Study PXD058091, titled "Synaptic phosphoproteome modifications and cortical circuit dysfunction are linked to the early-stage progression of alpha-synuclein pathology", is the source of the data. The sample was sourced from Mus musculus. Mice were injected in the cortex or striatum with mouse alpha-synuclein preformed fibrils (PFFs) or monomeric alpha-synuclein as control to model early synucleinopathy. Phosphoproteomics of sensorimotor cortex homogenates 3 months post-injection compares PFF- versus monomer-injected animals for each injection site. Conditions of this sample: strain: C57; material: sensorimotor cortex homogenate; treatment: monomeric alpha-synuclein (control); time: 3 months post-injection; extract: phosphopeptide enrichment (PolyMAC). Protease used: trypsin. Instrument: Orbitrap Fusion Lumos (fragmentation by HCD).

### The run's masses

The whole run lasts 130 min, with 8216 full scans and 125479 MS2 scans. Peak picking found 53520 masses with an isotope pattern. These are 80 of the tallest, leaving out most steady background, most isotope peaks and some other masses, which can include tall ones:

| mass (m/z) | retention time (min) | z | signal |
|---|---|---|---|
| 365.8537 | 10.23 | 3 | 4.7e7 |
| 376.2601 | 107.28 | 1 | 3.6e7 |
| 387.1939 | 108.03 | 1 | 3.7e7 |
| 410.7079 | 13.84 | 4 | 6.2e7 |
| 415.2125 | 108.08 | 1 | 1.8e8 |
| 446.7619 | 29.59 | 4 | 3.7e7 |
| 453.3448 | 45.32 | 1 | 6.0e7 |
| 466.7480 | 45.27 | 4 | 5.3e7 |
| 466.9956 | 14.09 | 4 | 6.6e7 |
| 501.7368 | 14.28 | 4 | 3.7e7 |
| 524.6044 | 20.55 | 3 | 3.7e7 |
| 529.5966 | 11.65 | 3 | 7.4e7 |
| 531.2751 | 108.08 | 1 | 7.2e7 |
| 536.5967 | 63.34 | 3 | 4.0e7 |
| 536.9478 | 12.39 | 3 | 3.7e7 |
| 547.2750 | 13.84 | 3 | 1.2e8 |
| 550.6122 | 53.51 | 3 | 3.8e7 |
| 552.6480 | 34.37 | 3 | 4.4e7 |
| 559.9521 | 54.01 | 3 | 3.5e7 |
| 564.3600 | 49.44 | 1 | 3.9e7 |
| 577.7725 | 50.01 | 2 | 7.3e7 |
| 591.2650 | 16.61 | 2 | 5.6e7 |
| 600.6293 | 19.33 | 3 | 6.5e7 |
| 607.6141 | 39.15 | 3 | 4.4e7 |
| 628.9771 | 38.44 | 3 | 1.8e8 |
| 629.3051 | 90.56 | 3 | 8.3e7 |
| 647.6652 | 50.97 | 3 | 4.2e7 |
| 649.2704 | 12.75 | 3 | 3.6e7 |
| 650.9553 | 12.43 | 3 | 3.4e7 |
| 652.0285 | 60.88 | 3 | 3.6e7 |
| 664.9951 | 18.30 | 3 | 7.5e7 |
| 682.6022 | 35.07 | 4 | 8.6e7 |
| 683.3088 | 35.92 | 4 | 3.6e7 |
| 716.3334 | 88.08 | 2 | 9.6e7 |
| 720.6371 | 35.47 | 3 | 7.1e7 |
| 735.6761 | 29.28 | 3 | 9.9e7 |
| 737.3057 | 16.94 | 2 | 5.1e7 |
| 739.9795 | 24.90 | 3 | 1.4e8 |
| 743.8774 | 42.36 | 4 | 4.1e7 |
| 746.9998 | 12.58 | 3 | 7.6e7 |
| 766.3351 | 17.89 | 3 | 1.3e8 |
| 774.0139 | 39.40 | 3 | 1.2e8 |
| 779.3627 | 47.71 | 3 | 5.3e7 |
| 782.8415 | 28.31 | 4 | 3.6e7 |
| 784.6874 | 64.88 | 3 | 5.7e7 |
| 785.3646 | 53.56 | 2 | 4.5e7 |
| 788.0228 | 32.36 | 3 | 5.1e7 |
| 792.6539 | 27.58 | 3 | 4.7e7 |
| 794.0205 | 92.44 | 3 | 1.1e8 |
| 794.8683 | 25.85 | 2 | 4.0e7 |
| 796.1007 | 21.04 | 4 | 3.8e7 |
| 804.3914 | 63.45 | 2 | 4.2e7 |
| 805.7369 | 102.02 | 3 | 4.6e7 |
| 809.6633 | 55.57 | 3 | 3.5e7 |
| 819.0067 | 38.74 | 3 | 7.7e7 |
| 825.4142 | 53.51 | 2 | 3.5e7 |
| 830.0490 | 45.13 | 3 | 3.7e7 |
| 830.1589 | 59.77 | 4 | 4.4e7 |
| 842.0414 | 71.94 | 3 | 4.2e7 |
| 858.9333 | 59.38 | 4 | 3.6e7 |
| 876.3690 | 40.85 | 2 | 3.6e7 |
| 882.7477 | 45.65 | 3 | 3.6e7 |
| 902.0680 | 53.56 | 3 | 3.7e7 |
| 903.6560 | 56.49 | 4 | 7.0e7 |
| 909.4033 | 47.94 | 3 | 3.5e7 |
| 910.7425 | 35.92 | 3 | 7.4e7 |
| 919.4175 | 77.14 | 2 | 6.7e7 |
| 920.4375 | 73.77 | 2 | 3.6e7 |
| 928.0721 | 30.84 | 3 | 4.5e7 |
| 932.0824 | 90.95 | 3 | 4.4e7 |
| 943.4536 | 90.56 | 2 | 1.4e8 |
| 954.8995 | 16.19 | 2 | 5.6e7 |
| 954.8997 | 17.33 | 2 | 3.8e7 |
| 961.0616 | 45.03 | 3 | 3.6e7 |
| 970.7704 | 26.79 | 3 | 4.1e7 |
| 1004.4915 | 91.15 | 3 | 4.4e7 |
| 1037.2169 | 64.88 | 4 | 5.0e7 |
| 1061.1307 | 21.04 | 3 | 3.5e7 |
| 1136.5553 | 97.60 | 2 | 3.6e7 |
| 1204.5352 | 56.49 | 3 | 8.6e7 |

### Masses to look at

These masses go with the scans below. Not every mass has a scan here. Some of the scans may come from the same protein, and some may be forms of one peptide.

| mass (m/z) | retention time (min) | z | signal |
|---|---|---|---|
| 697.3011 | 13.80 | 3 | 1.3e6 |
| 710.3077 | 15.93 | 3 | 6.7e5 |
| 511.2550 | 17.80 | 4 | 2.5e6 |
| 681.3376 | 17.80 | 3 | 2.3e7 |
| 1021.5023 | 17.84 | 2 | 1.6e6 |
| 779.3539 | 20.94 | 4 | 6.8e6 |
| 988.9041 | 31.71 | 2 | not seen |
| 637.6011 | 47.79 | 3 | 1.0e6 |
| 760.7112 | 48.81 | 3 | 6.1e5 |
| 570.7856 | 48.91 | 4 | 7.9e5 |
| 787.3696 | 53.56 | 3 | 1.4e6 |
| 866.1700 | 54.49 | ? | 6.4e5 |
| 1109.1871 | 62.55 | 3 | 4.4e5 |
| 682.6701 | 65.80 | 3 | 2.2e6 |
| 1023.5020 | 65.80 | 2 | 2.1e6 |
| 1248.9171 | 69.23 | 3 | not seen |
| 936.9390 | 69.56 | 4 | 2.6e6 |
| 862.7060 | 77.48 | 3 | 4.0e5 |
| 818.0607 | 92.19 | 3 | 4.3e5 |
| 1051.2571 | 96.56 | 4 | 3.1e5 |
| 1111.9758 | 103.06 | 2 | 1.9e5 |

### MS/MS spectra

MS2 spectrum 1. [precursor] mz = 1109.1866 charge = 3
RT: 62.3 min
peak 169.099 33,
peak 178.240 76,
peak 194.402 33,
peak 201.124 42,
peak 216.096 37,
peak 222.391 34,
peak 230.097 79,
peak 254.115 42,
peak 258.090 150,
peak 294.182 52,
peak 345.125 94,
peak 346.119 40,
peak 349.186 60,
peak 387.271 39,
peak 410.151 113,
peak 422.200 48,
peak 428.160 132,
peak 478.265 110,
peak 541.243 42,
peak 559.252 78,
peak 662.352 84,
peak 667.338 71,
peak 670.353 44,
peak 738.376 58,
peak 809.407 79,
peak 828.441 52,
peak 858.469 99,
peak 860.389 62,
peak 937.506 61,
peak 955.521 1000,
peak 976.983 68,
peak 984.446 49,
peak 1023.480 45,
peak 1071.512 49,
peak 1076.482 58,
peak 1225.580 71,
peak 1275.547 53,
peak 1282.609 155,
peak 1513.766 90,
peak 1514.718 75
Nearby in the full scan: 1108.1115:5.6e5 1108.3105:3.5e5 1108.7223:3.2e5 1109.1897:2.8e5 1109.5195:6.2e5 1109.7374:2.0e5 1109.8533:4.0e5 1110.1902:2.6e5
Ranked matches:
#1 ISPC[Carbamidomethyl]STLTSSTAS[Phospho]PPASSPC[Carbamidomethyl]STLPPVSTNAAAK: 25%
#2 ISPC[Carbamidomethyl]S[Phospho]TLTSSTASPPASSPC[Carbamidomethyl]STLPPVSTNAAAK: 5%
#3 ISPC[Carbamidomethyl]STLTS[Phospho]STASPPASSPC[Carbamidomethyl]STLPPVSTNAAAK: 5%
Source protein: Protein TANC2 (Tanc2, A2A690), if the peptide is right
Identified fragments for the first candidate: y7 at 662.352 | y9 at 858.469 | y10 at 955.521 | y10^2+ at 478.265 | y15 at 1513.766 | b2 at 201.124 | y10-H2O at 937.506 | int PA at 169.099 | int TN at 216.096 | int PC[Carbamidomethyl]-CO at 230.097 | int PC[Carbamidomethyl] at 258.090 | int PPV at 294.182 | int SPC[Carbamidomethyl] at 345.125 | int PC[Carbamidomethyl]STL at 559.252

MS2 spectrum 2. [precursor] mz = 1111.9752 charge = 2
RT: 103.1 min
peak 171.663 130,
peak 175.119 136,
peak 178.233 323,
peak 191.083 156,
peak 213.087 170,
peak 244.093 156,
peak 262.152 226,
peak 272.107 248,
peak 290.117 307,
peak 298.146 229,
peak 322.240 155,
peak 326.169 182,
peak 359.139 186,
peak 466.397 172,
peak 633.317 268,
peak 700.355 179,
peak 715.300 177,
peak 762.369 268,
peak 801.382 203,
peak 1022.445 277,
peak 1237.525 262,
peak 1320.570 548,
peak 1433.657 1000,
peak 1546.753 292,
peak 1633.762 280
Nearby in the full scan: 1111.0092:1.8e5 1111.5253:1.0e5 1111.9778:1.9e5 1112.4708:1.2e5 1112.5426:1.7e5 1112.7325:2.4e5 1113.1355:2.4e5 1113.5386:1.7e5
Ranked matches:
#1 AMSMASILT[Phospho]NTMEELEESR: 75%
#2 AMSMASILTNT[Phospho]MEELEESR: 25%
Source protein: Sodium channel protein type 2 subunit alpha (Scn2a, B1AWN6)
Identified fragments for the first candidate: y1 at 175.119 | y2 at 262.152 | y5 at 633.317 | y6 at 762.369 | y8 at 1022.445 | y10 at 1237.525 | b3 at 290.117 | y11-H3PO4 at 1320.570 | y12-H3PO4 at 1433.657 | y13-H3PO4 at 1546.753 | y14-H3PO4 at 1633.762 | b3-H2O at 272.107

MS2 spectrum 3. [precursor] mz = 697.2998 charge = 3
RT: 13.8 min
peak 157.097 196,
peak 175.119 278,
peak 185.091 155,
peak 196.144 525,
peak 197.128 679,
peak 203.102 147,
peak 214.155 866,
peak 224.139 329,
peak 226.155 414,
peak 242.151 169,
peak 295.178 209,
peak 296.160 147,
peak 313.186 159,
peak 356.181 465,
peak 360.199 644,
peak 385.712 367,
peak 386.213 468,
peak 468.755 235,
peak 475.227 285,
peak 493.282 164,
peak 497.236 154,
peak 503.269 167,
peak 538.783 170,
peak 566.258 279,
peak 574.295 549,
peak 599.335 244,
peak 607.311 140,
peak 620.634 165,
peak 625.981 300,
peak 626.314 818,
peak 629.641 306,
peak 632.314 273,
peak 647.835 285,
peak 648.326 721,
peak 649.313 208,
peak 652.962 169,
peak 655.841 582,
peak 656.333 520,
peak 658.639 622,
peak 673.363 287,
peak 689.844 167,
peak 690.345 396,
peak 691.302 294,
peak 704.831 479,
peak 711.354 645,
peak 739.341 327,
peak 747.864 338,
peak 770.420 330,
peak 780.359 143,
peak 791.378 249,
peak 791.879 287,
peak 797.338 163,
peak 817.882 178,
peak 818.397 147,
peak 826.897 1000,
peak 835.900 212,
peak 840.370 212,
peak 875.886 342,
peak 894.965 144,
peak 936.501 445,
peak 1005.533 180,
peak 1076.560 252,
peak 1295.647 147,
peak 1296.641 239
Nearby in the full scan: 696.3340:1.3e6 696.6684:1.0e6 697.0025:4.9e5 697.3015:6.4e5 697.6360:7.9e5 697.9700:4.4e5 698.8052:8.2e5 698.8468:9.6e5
Ranked matches:
#1 QIASDS[Phospho]PHAS[Phospho]PKHVDANR: 98%
Source protein: Protein TANC2 (Tanc2, A2A690)
Identified fragments: y1 at 175.119 | y3 at 360.199 | y4 at 475.227 | y5 at 574.295 | y6 at 711.354 | y6^2+ at 356.181 | y8 at 936.501 | y8^2+ at 468.755 | y12^2+ at 704.831 | b2 at 242.151 | b3 at 313.186 | y9-H3PO4 at 1005.533 | y9-H3PO4^2+ at 503.269 | y10-H3PO4 at 1076.560 | y10-H3PO4^2+ at 538.783 | y11-H3PO4^2+ at 607.311 | y12-H3PO4^2+ at 655.841 | y13-H3PO4^2+ at 739.341 | y15-H3PO4^2+ at 840.370 | y16-H3PO4^2+ at 875.886 | b2-H2O at 224.139 | b3-H2O at 295.178 | b3-NH3 at 296.160 | b5-H2O at 497.236 | a2 at 214.155 | prec-H2O^3+ at 691.302 | int PK at 226.155

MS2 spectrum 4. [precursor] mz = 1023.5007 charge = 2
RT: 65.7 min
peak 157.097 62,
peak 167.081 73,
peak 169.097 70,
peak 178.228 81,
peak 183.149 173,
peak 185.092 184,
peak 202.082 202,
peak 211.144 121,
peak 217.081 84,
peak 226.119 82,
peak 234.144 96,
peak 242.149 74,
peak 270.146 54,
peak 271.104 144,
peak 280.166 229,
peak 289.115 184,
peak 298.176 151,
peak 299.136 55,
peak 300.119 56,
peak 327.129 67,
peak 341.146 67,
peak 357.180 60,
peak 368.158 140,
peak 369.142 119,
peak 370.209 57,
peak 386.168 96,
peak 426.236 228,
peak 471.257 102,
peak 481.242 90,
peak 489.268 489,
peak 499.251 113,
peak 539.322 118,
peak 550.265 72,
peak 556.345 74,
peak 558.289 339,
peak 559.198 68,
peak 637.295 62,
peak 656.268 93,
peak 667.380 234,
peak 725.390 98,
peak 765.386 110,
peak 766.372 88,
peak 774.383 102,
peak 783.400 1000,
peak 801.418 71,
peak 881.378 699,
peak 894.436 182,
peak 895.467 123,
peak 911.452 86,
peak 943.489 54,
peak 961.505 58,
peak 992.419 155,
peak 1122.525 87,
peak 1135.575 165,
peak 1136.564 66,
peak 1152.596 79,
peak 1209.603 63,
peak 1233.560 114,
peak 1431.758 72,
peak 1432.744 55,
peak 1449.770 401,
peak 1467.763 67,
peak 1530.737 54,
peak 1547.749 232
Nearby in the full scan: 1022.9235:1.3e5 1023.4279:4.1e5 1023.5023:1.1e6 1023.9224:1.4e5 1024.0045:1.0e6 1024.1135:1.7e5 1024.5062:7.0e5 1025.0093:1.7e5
Ranked matches:
#1 SNSPLPSIQLQPQS[Phospho]PSASK: 98%
Source protein: Protocadherin 1 (Pcdh1, F7BJK1)
Identified fragments: y2 at 234.144 | y5 at 489.268 | y6 at 656.268 | y8 at 881.378 | y10 at 1122.525 | y14 at 1547.749 | y14^2+ at 774.383 | b2 at 202.082 | b3 at 289.115 | b4 at 386.168 | b5 at 499.251 | y5-H2O at 471.257 | y6-H3PO4 at 558.289 | y8-H3PO4 at 783.400 | y9-H3PO4 at 911.452 | y9-NH3 at 992.419 | y11-H3PO4 at 1152.596 | y11-NH3 at 1233.560 | y14-H3PO4 at 1449.770 | y14-NH3 at 1530.737 | y14-H3PO4^2+ at 725.390 | b3-H2O at 271.104 | b4-H2O at 368.158 | b4-NH3 at 369.142 | b5-H2O at 481.242 | int SP-CO at 157.097 | int SP-H2O at 167.081 | int PL-CO at 183.149 | int SP at 185.092 | int PL at 211.144 | int QP at 226.119 | int IQ at 242.149 | int SPL-H2O at 280.166 | int SPL at 298.176 | int NSP at 299.136 | int QLQ at 370.209 | int PSIQ at 426.236 | int PSIQL at 539.322 | int PSIQLQ at 667.380

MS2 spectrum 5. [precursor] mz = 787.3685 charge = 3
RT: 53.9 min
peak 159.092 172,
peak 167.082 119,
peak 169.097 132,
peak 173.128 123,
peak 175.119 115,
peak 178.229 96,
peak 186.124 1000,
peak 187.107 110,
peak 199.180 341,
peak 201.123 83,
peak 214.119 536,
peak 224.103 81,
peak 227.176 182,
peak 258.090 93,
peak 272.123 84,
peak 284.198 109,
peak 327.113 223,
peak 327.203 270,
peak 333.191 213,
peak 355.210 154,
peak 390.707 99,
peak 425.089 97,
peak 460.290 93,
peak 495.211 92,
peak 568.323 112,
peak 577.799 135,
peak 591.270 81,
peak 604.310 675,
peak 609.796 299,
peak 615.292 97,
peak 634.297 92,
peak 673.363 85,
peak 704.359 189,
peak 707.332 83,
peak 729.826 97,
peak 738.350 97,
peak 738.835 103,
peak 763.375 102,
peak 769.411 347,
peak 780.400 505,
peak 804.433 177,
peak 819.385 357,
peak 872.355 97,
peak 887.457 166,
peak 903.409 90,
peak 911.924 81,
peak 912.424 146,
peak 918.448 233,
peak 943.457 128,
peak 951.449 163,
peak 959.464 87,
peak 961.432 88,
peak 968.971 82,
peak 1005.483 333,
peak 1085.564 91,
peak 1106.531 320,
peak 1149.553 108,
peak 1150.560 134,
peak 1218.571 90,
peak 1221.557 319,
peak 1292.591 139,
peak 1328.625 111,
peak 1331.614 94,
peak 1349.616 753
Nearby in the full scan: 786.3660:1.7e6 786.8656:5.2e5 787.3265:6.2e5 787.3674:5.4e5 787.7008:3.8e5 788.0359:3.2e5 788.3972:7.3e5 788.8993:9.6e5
Ranked matches:
#1 NVIIWGNHSS[Phospho]TQYPDVNHAK: 40%
#2 NVIIWGNHS[Phospho]STQYPDVNHAK: 35%
#3 NVIIWGNHSST[Phospho]QYPDVNHAK: 20%
Source protein: Malate dehydrogenase, cytoplasmic (Mdh1, P14152)
Identified fragments for the first candidate: y3 at 355.210 | y5 at 568.323 | y7 at 780.400 | y7^2+ at 390.707 | y8 at 943.457 | b2 at 214.119 | b3 at 327.203 | y2-NH3 at 201.123 | y7-NH3 at 763.375 | y12-H3PO4 at 1328.625 | y16-H3PO4^2+ at 911.924 | a2 at 186.124 | int WGNH at 495.211 | int PDVNHA at 634.297 | imm W at 159.092 | y16-H3PO4^2+ isotope at 912.424

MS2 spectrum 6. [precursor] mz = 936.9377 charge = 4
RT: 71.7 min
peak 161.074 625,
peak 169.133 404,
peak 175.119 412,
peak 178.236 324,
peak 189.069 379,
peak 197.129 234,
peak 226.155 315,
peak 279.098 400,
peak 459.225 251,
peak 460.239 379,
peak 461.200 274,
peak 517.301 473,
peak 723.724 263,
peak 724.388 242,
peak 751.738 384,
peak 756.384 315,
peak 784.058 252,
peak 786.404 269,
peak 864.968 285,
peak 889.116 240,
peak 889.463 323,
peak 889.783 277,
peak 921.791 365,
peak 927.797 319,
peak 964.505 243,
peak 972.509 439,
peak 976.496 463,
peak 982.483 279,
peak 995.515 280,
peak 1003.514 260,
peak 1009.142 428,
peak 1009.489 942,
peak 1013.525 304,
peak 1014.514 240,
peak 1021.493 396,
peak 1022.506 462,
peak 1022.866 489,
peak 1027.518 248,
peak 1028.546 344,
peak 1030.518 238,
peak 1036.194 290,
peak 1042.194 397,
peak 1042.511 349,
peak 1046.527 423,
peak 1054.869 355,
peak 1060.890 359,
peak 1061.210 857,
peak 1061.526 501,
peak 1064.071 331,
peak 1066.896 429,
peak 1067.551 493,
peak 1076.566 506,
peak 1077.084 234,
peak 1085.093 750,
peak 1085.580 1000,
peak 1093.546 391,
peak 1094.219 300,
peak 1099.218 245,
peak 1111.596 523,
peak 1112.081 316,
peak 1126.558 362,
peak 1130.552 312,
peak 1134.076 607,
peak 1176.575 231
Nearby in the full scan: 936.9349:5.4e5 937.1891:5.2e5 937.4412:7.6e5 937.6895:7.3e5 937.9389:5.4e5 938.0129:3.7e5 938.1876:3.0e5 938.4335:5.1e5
Ranked matches:
#1 GMYDGPVFDLTTT[Phospho]PKGGTPAGSTRGS[Phospho]PTRPNPPVR: 25%
#2 GMYDGPVFDLT[Phospho]TTPKGGTPAGSTRGS[Phospho]PTRPNPPVR: 20%
#3 GMYDGPVFDLTT[Phospho]TPKGGTPAGSTRGS[Phospho]PTRPNPPVR: 10%
#4 GMYDGPVFDLTTT[Phospho]PKGGTPAGS[Phospho]TRGSPTRPNPPVR: 5%
Source protein: Dihydropyrimidinase-related protein 3 (Dpysl3, Q62188), if the peptide is right
Identified fragments for the first candidate: y1 at 175.119 | y9^2+ at 517.301 | y20^2+ at 1021.493 | y22^2+ at 1134.076 | y22^3+ at 756.384 | y26^3+ at 921.791 | y28^3+ at 1009.142 | y31^3+ at 1093.546 | b2 at 189.069 | y17-H3PO4^2+ at 864.968 | y20-H3PO4^2+ at 972.509 | y22-H3PO4^2+ at 1085.093 | a2 at 161.074 | int PVFD at 459.225

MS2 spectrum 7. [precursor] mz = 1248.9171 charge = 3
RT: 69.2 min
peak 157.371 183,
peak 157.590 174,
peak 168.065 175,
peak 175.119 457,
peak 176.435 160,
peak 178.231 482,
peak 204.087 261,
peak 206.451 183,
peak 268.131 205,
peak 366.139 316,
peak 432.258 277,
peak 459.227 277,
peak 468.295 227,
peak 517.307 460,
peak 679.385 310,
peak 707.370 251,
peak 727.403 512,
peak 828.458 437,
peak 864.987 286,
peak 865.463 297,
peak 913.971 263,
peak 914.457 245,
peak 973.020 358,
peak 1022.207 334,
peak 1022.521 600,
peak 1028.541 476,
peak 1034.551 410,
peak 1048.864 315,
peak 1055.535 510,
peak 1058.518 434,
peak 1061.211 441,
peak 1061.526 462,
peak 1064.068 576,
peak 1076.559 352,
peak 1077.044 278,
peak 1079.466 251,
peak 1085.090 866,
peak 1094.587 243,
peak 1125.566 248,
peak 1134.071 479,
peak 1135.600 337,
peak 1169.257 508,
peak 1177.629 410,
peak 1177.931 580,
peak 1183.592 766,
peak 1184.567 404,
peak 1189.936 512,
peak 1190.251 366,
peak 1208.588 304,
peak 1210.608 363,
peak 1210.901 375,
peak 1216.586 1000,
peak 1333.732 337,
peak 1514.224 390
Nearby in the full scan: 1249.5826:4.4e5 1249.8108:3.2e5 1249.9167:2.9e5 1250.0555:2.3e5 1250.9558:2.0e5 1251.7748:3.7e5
Ranked matches:
#1 GMY[Phospho]DGPVFDLTTTPKGGTPAGSTRGS[Phospho]PTRPNPPVR: 15%
#2 GMYDGPVFDLTTT[Phospho]PKGGTPAGSTRGS[Phospho]PTRPNPPVR: 10%
#3 GMYDGPVFDLT[Phospho]TTPKGGTPAGSTRGS[Phospho]PTRPNPPVR: 5%
Source protein: Dihydropyrimidinase-related protein 3 (Dpysl3, Q62188), if the peptide is right
Identified fragments for the first candidate: y1 at 175.119 | y4 at 468.295 | y6 at 679.385 | y9^2+ at 517.307 | y12^2+ at 707.370 | y17^2+ at 913.971 | y22^2+ at 1134.071 | y21-H2O^2+ at 1076.559 | y21-NH3^2+ at 1077.044 | y22-H3PO4^2+ at 1085.090 | y22-NH3^2+ at 1125.566 | y23-H3PO4^2+ at 1135.600 | int PVFD at 459.227

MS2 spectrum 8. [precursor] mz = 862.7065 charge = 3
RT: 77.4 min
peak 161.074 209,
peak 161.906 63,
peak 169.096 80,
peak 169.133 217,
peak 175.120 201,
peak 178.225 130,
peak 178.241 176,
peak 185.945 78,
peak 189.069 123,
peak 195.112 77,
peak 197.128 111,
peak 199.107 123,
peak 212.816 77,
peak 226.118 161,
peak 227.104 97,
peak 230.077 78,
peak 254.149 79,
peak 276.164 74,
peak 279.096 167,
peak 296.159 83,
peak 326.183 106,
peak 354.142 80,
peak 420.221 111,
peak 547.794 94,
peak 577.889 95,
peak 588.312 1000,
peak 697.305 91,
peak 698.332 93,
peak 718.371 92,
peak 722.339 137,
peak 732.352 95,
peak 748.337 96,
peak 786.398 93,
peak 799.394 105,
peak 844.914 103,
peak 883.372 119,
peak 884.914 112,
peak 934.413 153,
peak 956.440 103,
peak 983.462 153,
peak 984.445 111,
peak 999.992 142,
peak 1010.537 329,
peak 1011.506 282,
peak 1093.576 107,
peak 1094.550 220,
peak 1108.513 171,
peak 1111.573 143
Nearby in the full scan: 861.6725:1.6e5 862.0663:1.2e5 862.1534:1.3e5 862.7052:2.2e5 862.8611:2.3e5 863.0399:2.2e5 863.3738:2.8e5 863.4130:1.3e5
Ranked matches:
#1 GMYDGPVFDLT[Phospho]TTPKGGT[Phospho]PAGSTR: 40%
#2 GMYDGPVFDLTTT[Phospho]PKGGT[Phospho]PAGSTR: 30%
#3 GMYDGPVFDLTT[Phospho]TPKGGT[Phospho]PAGSTR: 15%
Source protein: Dihydropyrimidinase-related protein 3 (Dpysl3, Q62188)
Identified fragments for the first candidate: y1 at 175.120 | y2 at 276.164 | y4 at 420.221 | y6 at 588.312 | y9 at 883.372 | y11 at 1108.513 | b2 at 189.069 | y11-H3PO4 at 1010.537 | y12-H3PO4 at 1111.573 | y17-H3PO4^2+ at 884.914 | y20-H3PO4^2+ at 1011.506 | a2 at 161.074 | int PA at 169.096 | int PV-CO at 169.133 | int PV at 197.128 | int TP at 199.107 | int PAG at 226.118 | int GPV at 254.149 | int YD at 279.096

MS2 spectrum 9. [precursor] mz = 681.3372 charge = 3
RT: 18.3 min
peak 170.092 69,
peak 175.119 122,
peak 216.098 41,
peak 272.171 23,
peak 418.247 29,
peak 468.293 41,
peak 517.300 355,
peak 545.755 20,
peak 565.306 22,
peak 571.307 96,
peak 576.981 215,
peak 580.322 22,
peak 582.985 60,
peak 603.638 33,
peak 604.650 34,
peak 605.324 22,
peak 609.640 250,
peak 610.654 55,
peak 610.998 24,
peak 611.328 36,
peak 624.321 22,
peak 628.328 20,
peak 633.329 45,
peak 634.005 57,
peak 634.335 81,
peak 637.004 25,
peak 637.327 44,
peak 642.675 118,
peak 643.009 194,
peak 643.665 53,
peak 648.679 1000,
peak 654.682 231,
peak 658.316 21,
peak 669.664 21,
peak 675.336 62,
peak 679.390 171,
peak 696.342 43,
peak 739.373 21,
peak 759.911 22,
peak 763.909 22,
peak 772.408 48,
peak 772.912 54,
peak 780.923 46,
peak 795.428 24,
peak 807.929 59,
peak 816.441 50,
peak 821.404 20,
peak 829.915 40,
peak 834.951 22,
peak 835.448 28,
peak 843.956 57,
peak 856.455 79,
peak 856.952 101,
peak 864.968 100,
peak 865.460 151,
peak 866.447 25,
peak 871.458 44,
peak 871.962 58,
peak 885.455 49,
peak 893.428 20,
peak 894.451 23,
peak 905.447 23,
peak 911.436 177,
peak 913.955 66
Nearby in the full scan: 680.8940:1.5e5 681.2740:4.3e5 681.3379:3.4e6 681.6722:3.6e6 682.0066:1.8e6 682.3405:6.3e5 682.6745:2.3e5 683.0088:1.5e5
Ranked matches:
#1 GGTPAGSTRGS[Phospho]PTRPNPPVR: 90%
Source protein: Dihydropyrimidinase-related protein 3 (Dpysl3, Q62188)
Identified fragments: y1 at 175.119 | y4 at 468.293 | y6 at 679.390 | y7^2+ at 418.247 | y9^2+ at 517.300 | y15^2+ at 829.915 | y17^2+ at 913.955 | y17^3+ at 609.640 | b3 at 216.098 | y5-NH3 at 565.306 | y11-H3PO4^2+ at 580.322 | y15-H3PO4^2+ at 780.923 | y15-NH3^2+ at 821.404 | y16-H3PO4^2+ at 816.441 | y17-H3PO4^2+ at 864.968 | y17-NH3^2+ at 905.447 | b11-H3PO4 at 911.436 | b19-H3PO4^2+ at 885.455 | prec-H3PO4^3+ at 648.679 | prec-H2O^3+ at 675.336

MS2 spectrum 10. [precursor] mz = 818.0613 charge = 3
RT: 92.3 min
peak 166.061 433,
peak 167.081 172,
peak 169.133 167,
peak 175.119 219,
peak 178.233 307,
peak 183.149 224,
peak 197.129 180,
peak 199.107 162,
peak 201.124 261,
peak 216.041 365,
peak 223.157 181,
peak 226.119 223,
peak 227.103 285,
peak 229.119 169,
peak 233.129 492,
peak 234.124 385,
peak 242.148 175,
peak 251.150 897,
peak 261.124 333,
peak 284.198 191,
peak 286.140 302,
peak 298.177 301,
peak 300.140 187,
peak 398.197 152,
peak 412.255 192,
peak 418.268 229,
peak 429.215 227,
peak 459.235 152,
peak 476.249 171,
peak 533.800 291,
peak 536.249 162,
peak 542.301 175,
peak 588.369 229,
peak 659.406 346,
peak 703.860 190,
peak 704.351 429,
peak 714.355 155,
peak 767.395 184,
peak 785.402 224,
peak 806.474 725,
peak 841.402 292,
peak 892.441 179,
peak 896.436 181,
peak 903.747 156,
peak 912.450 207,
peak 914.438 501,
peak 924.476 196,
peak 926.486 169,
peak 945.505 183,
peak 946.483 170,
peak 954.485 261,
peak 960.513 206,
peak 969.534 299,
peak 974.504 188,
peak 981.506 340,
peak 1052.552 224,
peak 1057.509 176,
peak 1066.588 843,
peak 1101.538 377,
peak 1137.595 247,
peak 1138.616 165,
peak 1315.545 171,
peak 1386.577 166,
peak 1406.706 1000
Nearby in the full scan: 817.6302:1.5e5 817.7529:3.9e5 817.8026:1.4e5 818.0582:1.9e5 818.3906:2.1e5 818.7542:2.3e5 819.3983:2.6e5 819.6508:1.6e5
Ranked matches:
#1 IGIVGGC[Carbamidomethyl]QEY[Phospho]TGAPYFAGISALK: 85%
#2 IGIVGGC[Carbamidomethyl]QEYT[Phospho]GAPYFAGISALK: 5%
Source protein: ATP-dependent (S)-NAD(P)H-hydrate dehydratase (Naxd, Q9CZ42)
Identified fragments for the first candidate: y4 at 418.268 | y6 at 588.369 | y7 at 659.406 | y8 at 806.474 | y9 at 969.534 | y10 at 1066.588 | y10^2+ at 533.800 | b3 at 284.198 | b8 at 785.402 | b9 at 914.438 | b12 at 1315.545 | b13 at 1386.577 | y4-NH3^2+ at 201.124 | b8-H2O at 767.395 | b9-H2O at 896.436 | int GAP at 226.119 | int AGI at 242.148 | int PYFAG at 536.249 | imm Y(ph) at 216.041

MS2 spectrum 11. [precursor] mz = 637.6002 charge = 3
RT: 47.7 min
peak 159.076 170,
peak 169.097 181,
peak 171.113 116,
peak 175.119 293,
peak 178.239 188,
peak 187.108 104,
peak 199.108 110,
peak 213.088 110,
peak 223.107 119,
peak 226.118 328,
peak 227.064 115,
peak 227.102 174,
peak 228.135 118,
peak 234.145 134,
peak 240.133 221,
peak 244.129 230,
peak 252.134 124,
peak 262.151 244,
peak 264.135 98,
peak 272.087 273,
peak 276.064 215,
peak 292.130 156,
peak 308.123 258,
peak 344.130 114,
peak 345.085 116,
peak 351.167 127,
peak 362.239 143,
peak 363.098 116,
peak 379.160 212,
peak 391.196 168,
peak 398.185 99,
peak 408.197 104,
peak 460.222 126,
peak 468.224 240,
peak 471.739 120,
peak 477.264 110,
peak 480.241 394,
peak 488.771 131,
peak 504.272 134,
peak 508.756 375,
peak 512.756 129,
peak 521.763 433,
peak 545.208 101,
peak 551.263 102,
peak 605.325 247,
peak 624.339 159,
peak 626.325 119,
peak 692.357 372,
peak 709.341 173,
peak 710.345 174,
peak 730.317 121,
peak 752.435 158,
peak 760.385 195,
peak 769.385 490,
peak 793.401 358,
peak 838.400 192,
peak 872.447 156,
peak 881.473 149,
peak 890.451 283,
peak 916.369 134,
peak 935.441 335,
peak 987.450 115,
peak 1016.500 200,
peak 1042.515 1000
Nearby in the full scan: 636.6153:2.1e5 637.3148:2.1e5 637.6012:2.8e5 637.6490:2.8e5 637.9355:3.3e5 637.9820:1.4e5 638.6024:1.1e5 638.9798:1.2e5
Ranked matches:
#1 DC[Carbamidomethyl]SYGAVTS[Phospho]PTSTLESR: 90%
#2 DC[Carbamidomethyl]SYGAVT[Phospho]SPTSTLESR: 5%
Source protein: Protein TANC2 (Tanc2, A2A690)
Identified fragments for the first candidate: y1 at 175.119 | y2 at 262.151 | y3 at 391.196 | y4 at 504.272 | y5 at 605.325 | y6 at 692.357 | y7 at 793.401 | y8 at 890.451 | b2 at 276.064 | b3 at 363.098 | y4-NH3^2+ at 244.129 | y8-H2O at 872.447 | y9-H3PO4^2+ at 480.241 | y15-H3PO4^2+ at 769.385 | b3-H2O at 345.085 | int GAV at 228.135 | int YGA at 292.130 | int SYG at 308.123 | int SYGA at 379.160

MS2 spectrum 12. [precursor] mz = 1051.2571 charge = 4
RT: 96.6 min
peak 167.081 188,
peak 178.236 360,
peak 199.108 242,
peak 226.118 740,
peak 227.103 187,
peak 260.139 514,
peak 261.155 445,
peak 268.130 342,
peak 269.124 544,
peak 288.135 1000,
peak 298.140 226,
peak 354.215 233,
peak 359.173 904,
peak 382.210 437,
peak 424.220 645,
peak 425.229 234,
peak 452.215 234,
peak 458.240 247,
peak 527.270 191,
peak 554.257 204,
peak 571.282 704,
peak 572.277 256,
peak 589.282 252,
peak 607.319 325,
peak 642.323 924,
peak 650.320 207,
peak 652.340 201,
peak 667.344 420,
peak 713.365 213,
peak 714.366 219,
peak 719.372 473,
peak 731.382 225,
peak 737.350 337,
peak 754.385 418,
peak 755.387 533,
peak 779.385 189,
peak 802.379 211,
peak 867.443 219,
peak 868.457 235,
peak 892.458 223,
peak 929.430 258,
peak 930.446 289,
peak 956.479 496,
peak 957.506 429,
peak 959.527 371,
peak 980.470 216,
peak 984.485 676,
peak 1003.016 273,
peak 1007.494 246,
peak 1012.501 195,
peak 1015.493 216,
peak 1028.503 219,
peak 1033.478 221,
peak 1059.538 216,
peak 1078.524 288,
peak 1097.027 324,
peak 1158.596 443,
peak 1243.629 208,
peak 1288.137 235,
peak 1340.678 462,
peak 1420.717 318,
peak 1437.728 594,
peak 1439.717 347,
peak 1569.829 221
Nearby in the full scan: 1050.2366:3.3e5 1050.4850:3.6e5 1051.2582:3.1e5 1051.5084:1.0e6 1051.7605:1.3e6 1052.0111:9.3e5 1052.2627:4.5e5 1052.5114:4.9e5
Ranked matches:
#1 TWAVSSVDTVLS[Phospho]PTSPGNLPQPESFSPPSSISNIAFYNK: 35%
#2 TWAVSSVDT[Phospho]VLSPTSPGNLPQPESFSPPSSISNIAFYNK: 15%
#3 TWAVSSVDTVLSPTS[Phospho]PGNLPQPESFSPPSSISNIAFYNK: 10%
#4 TWAVS[Phospho]SVDTVLSPTSPGNLPQPESFSPPSSISNIAFYNK: 10%
Source protein: Protein TANC2 (Tanc2, A2A690), if the peptide is right
Identified fragments for the first candidate: y2 at 261.155 | y3 at 424.220 | y4 at 571.282 | y5 at 642.323 | y8 at 956.479 | y11 at 1243.629 | y12 at 1340.678 | y13 at 1437.728 | y13^2+ at 719.372 | b2 at 288.135 | b3 at 359.173 | b4 at 458.240 | b7 at 731.382 | y4-NH3 at 554.257 | y13-NH3 at 1420.717 | y14-NH3^2+ at 754.385 | y18-NH3^2+ at 984.485 | y20-NH3^2+ at 1097.027 | b5-H2O at 527.270 | b7-H2O at 713.365 | b9-H2O at 929.430 | b10-H2O at 1028.503 | a2 at 260.139 | int PT at 199.108 | int PQ at 226.118 | int PE at 227.103 | int PGN at 269.124 | int PGNL at 382.210 | int PQPE at 452.215 | int PGNLPQ at 607.319

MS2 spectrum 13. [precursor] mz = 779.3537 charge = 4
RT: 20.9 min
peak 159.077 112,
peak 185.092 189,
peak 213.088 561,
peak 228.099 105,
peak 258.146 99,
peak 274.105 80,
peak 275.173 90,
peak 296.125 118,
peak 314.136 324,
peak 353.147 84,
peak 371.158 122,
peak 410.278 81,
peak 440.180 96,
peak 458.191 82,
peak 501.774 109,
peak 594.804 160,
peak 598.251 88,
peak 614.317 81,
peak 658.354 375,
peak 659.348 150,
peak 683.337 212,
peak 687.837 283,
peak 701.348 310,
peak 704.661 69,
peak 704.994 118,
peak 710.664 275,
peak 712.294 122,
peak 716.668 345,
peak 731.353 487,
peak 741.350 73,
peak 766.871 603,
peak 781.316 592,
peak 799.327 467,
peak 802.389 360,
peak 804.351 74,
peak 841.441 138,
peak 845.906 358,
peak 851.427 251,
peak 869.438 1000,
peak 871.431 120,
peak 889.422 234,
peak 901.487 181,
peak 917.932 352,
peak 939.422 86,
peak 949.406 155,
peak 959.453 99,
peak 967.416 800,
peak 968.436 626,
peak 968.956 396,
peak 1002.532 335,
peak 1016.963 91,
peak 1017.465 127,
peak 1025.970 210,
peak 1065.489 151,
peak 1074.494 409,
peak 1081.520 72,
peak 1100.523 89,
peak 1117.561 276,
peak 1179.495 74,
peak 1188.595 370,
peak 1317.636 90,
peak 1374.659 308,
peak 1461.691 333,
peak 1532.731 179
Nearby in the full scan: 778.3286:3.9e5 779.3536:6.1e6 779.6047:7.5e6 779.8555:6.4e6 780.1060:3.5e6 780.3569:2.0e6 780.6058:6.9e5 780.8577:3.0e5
Ranked matches:
#1 KLSS[Phospho]SESPAPDTGSSAASGEADTSRPGTQQK: 40%
#2 KLS[Phospho]SSESPAPDTGSSAASGEADTSRPGTQQK: 35%
#3 KLSSS[Phospho]ESPAPDTGSSAASGEADTSRPGTQQK: 20%
Source protein: Kinesin-like protein KIF21A (Kif21a, Q9QXL2)
Identified fragments for the first candidate: y2 at 275.173 | y6 at 658.354 | y8 at 901.487 | y9 at 1002.532 | y9^2+ at 501.774 | y10 at 1117.561 | y11 at 1188.595 | y11^2+ at 594.804 | y12 at 1317.636 | y13 at 1374.659 | y13^2+ at 687.837 | y14 at 1461.691 | y14^2+ at 731.353 | y15 at 1532.731 | y15^2+ at 766.871 | y16^2+ at 802.389 | y17^2+ at 845.906 | y18^2+ at 889.422 | y19^2+ at 917.932 | y21^2+ at 1025.970 | y22^2+ at 1074.494 | y22^3+ at 716.668 | b6 at 712.294 | b7 at 799.327 | b9 at 967.416 | b11 at 1179.495 | y2-NH3 at 258.146 | y20-H2O^2+ at 959.453 | y21-H2O^2+ at 1016.963 | y21-NH3^2+ at 1017.465 | y22-H2O^2+ at 1065.489 | b6-H3PO4 at 614.317 | b7-H3PO4 at 701.348 | b7-H2O at 781.316 | b8-NH3^2+ at 440.180 | b9-H3PO4 at 869.438 | b9-H2O at 949.406 | b11-H3PO4 at 1081.520 | a9 at 939.422 | int TG at 159.077 | int SP at 185.092 | int PD at 213.088 | int DTG at 274.105 | int ESP-H2O at 296.125 | int ESP at 314.136 | int PDTG at 371.158 | int PDTGS at 458.191

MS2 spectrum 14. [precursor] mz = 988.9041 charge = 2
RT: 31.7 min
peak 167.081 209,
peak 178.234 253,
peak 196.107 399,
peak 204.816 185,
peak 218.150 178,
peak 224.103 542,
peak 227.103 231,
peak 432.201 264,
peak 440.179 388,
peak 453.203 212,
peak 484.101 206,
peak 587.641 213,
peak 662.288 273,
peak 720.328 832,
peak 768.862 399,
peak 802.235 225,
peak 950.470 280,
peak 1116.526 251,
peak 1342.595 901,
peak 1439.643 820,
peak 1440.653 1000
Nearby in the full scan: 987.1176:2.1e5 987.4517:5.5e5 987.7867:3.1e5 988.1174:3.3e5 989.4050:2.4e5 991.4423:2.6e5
Ranked matches:
#1 SEGS[Phospho]PPPEEPEVTEC[Carbamidomethyl]PR: 50%
#2 S[Phospho]EGSPPPEEPEVTEC[Carbamidomethyl]PR: 40%
Source protein: Signal-induced proliferation-associated 1-like protein 2 (Sipa1l2, Q80TE4)
Identified fragments for the first candidate: y3 at 432.201 | y5 at 662.288 | y11 at 1342.595 | y12 at 1439.643 | y12^2+ at 720.328 | y13^2+ at 768.862 | b5-H3PO4 at 440.179 | int PE at 227.103 | y12 isotope at 1440.653

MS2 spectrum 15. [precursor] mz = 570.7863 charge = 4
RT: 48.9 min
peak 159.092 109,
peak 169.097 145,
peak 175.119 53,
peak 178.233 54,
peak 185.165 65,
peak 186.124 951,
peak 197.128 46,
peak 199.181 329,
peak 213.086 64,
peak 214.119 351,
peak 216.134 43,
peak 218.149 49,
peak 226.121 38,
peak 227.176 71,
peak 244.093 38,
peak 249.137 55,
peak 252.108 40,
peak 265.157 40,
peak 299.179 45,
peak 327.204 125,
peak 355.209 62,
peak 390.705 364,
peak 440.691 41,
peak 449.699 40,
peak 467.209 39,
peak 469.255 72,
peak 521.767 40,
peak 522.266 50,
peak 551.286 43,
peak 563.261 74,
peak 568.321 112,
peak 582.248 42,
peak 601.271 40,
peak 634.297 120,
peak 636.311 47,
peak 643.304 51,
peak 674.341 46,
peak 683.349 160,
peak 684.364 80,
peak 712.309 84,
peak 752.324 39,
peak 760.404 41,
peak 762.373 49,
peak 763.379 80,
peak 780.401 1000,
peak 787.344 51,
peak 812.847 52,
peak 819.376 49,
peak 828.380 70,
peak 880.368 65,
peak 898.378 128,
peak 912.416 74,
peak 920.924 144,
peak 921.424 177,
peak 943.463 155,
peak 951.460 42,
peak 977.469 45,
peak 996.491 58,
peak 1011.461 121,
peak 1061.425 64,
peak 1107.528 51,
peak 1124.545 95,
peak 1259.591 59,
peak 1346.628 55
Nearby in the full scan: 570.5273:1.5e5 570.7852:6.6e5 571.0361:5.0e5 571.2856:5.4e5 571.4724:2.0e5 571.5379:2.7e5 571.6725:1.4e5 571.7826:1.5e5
Ranked matches:
#1 NVIIWGNHSSTQYPDVNHAK: 99%
Source protein: Malate dehydrogenase, cytoplasmic (Mdh1, P14152)
Identified fragments: y2 at 218.149 | y3 at 355.209 | y4 at 469.255 | y5 at 568.321 | y6 at 683.349 | y7 at 780.401 | y7^2+ at 390.705 | y8 at 943.463 | y11 at 1259.591 | y12 at 1346.628 | y16^2+ at 920.924 | y17^2+ at 977.469 | b2 at 214.119 | b3 at 327.204 | y5-NH3 at 551.286 | y7-NH3 at 763.379 | y15-NH3^2+ at 819.376 | y16-NH3^2+ at 912.416 | a2 at 186.124 | int II-CO at 199.181 | int PD at 213.086 | int II at 227.176 | int NH at 252.108 | int PDVNH at 563.261 | int PDVNHA at 634.297 | imm W at 159.092 | y16^2+ isotope at 921.424

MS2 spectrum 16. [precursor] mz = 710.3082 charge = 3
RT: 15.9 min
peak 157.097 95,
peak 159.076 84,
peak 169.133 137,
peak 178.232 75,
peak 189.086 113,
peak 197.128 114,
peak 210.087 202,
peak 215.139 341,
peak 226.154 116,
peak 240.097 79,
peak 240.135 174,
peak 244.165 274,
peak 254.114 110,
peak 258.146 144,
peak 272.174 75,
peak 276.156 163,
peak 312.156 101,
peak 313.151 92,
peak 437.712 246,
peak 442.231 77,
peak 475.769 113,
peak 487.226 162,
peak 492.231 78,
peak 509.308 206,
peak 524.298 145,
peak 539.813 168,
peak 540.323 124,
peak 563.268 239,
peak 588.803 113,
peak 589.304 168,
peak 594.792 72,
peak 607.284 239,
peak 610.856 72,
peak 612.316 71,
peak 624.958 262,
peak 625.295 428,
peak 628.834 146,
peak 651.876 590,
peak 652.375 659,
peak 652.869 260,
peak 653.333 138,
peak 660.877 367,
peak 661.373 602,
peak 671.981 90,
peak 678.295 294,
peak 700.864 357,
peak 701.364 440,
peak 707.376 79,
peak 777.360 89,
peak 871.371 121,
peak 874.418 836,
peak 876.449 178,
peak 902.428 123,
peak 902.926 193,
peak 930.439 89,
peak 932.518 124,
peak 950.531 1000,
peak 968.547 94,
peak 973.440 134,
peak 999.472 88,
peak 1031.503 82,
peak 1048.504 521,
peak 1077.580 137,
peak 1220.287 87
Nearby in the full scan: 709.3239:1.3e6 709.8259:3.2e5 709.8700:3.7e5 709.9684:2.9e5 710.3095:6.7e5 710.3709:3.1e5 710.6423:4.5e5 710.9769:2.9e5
Ranked matches:
#1 ASS[Phospho]PSGKMDGEKPVDASEEK: 85%
Source protein: Threonine--tRNA ligase 1, cytoplasmic (Tars1, Q9D0R2)
Identified fragments: y2 at 276.156 | y4 at 492.231 | y5 at 563.268 | y6 at 678.295 | y7 at 777.360 | y8 at 874.418 | y8^2+ at 437.712 | y11^2+ at 594.792 | y17^2+ at 902.428 | b2 at 159.076 | y2-H2O at 258.146 | y17^2+ isotope at 902.926

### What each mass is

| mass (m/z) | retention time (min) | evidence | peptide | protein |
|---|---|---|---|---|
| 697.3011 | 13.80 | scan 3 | QIASDS[Phospho]PHAS[Phospho]PKHVDANR | Tanc2 |
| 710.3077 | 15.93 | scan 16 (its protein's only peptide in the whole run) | ASS[Phospho]PSGKMDGEKPVDASEEK | Tars1 (rests on one peptide) |
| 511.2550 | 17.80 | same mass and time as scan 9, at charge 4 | GGTPAGSTRGS[Phospho]PTRPNPPVR | Dpysl3 |
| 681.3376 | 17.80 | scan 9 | GGTPAGSTRGS[Phospho]PTRPNPPVR | Dpysl3 |
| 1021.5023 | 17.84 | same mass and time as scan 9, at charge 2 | GGTPAGSTRGS[Phospho]PTRPNPPVR | Dpysl3 |
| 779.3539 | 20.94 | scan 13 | KLSS[Phospho]SESPAPDTGSSAASGEADTSRPGTQQK (site uncertain) | Kif21a |
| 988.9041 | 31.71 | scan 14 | SEGS[Phospho]PPPEEPEVTEC[Carbamidomethyl]PR (site uncertain) | Sipa1l2 |
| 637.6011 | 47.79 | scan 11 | DC[Carbamidomethyl]SYGAVTS[Phospho]PTSTLESR (site uncertain) | Tanc2 |
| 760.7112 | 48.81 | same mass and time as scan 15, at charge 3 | NVIIWGNHSSTQYPDVNHAK | Mdh1 |
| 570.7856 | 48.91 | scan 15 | NVIIWGNHSSTQYPDVNHAK | Mdh1 |
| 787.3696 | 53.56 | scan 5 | NVIIWGNHSS[Phospho]TQYPDVNHAK (site uncertain) | Mdh1 |
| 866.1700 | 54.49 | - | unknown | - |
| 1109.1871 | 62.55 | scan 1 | ISPC[Carbamidomethyl]STLTSSTAS[Phospho]PPASSPC[Carbamidomethyl]STLPPVSTNAAAK (only a guess) | Tanc2, if the peptide is right |
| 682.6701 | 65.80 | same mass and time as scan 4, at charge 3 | SNSPLPSIQLQPQS[Phospho]PSASK | Pcdh1 |
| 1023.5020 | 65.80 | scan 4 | SNSPLPSIQLQPQS[Phospho]PSASK | Pcdh1 |
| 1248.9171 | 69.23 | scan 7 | GMY[Phospho]DGPVFDLTTTPKGGTPAGSTRGS[Phospho]PTRPNPPVR (only a guess) | Dpysl3, if the peptide is right |
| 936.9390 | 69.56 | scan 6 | GMYDGPVFDLTTT[Phospho]PKGGTPAGSTRGS[Phospho]PTRPNPPVR (only a guess) | Dpysl3, if the peptide is right |
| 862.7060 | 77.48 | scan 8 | GMYDGPVFDLT[Phospho]TTPKGGT[Phospho]PAGSTR (site uncertain) | Dpysl3 |
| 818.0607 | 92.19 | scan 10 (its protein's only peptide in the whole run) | IGIVGGC[Carbamidomethyl]QEY[Phospho]TGAPYFAGISALK (site uncertain) | Naxd (rests on one peptide) |
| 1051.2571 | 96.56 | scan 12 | TWAVSSVDTVLS[Phospho]PTSPGNLPQPESFSPPSSISNIAFYNK (only a guess) | Tanc2, if the peptide is right |
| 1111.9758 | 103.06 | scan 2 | AMSMASILT[Phospho]NTMEELEESR (site uncertain) | Scn2a |

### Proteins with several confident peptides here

- Scans 3 and 11: 2 peptides of Protein TANC2 (Tanc2, A2A690). These scans cover residues 161-177 and 395-412 of its 1994 residues. Scans 1 and 12 may belong here too.
- Scans 8 and 9: 2 peptides of Dihydropyrimidinase-related protein 3 (Dpysl3, Q62188). These scans cover residues 497-531 of its 570 residues. Scans 6 and 7 may belong here too.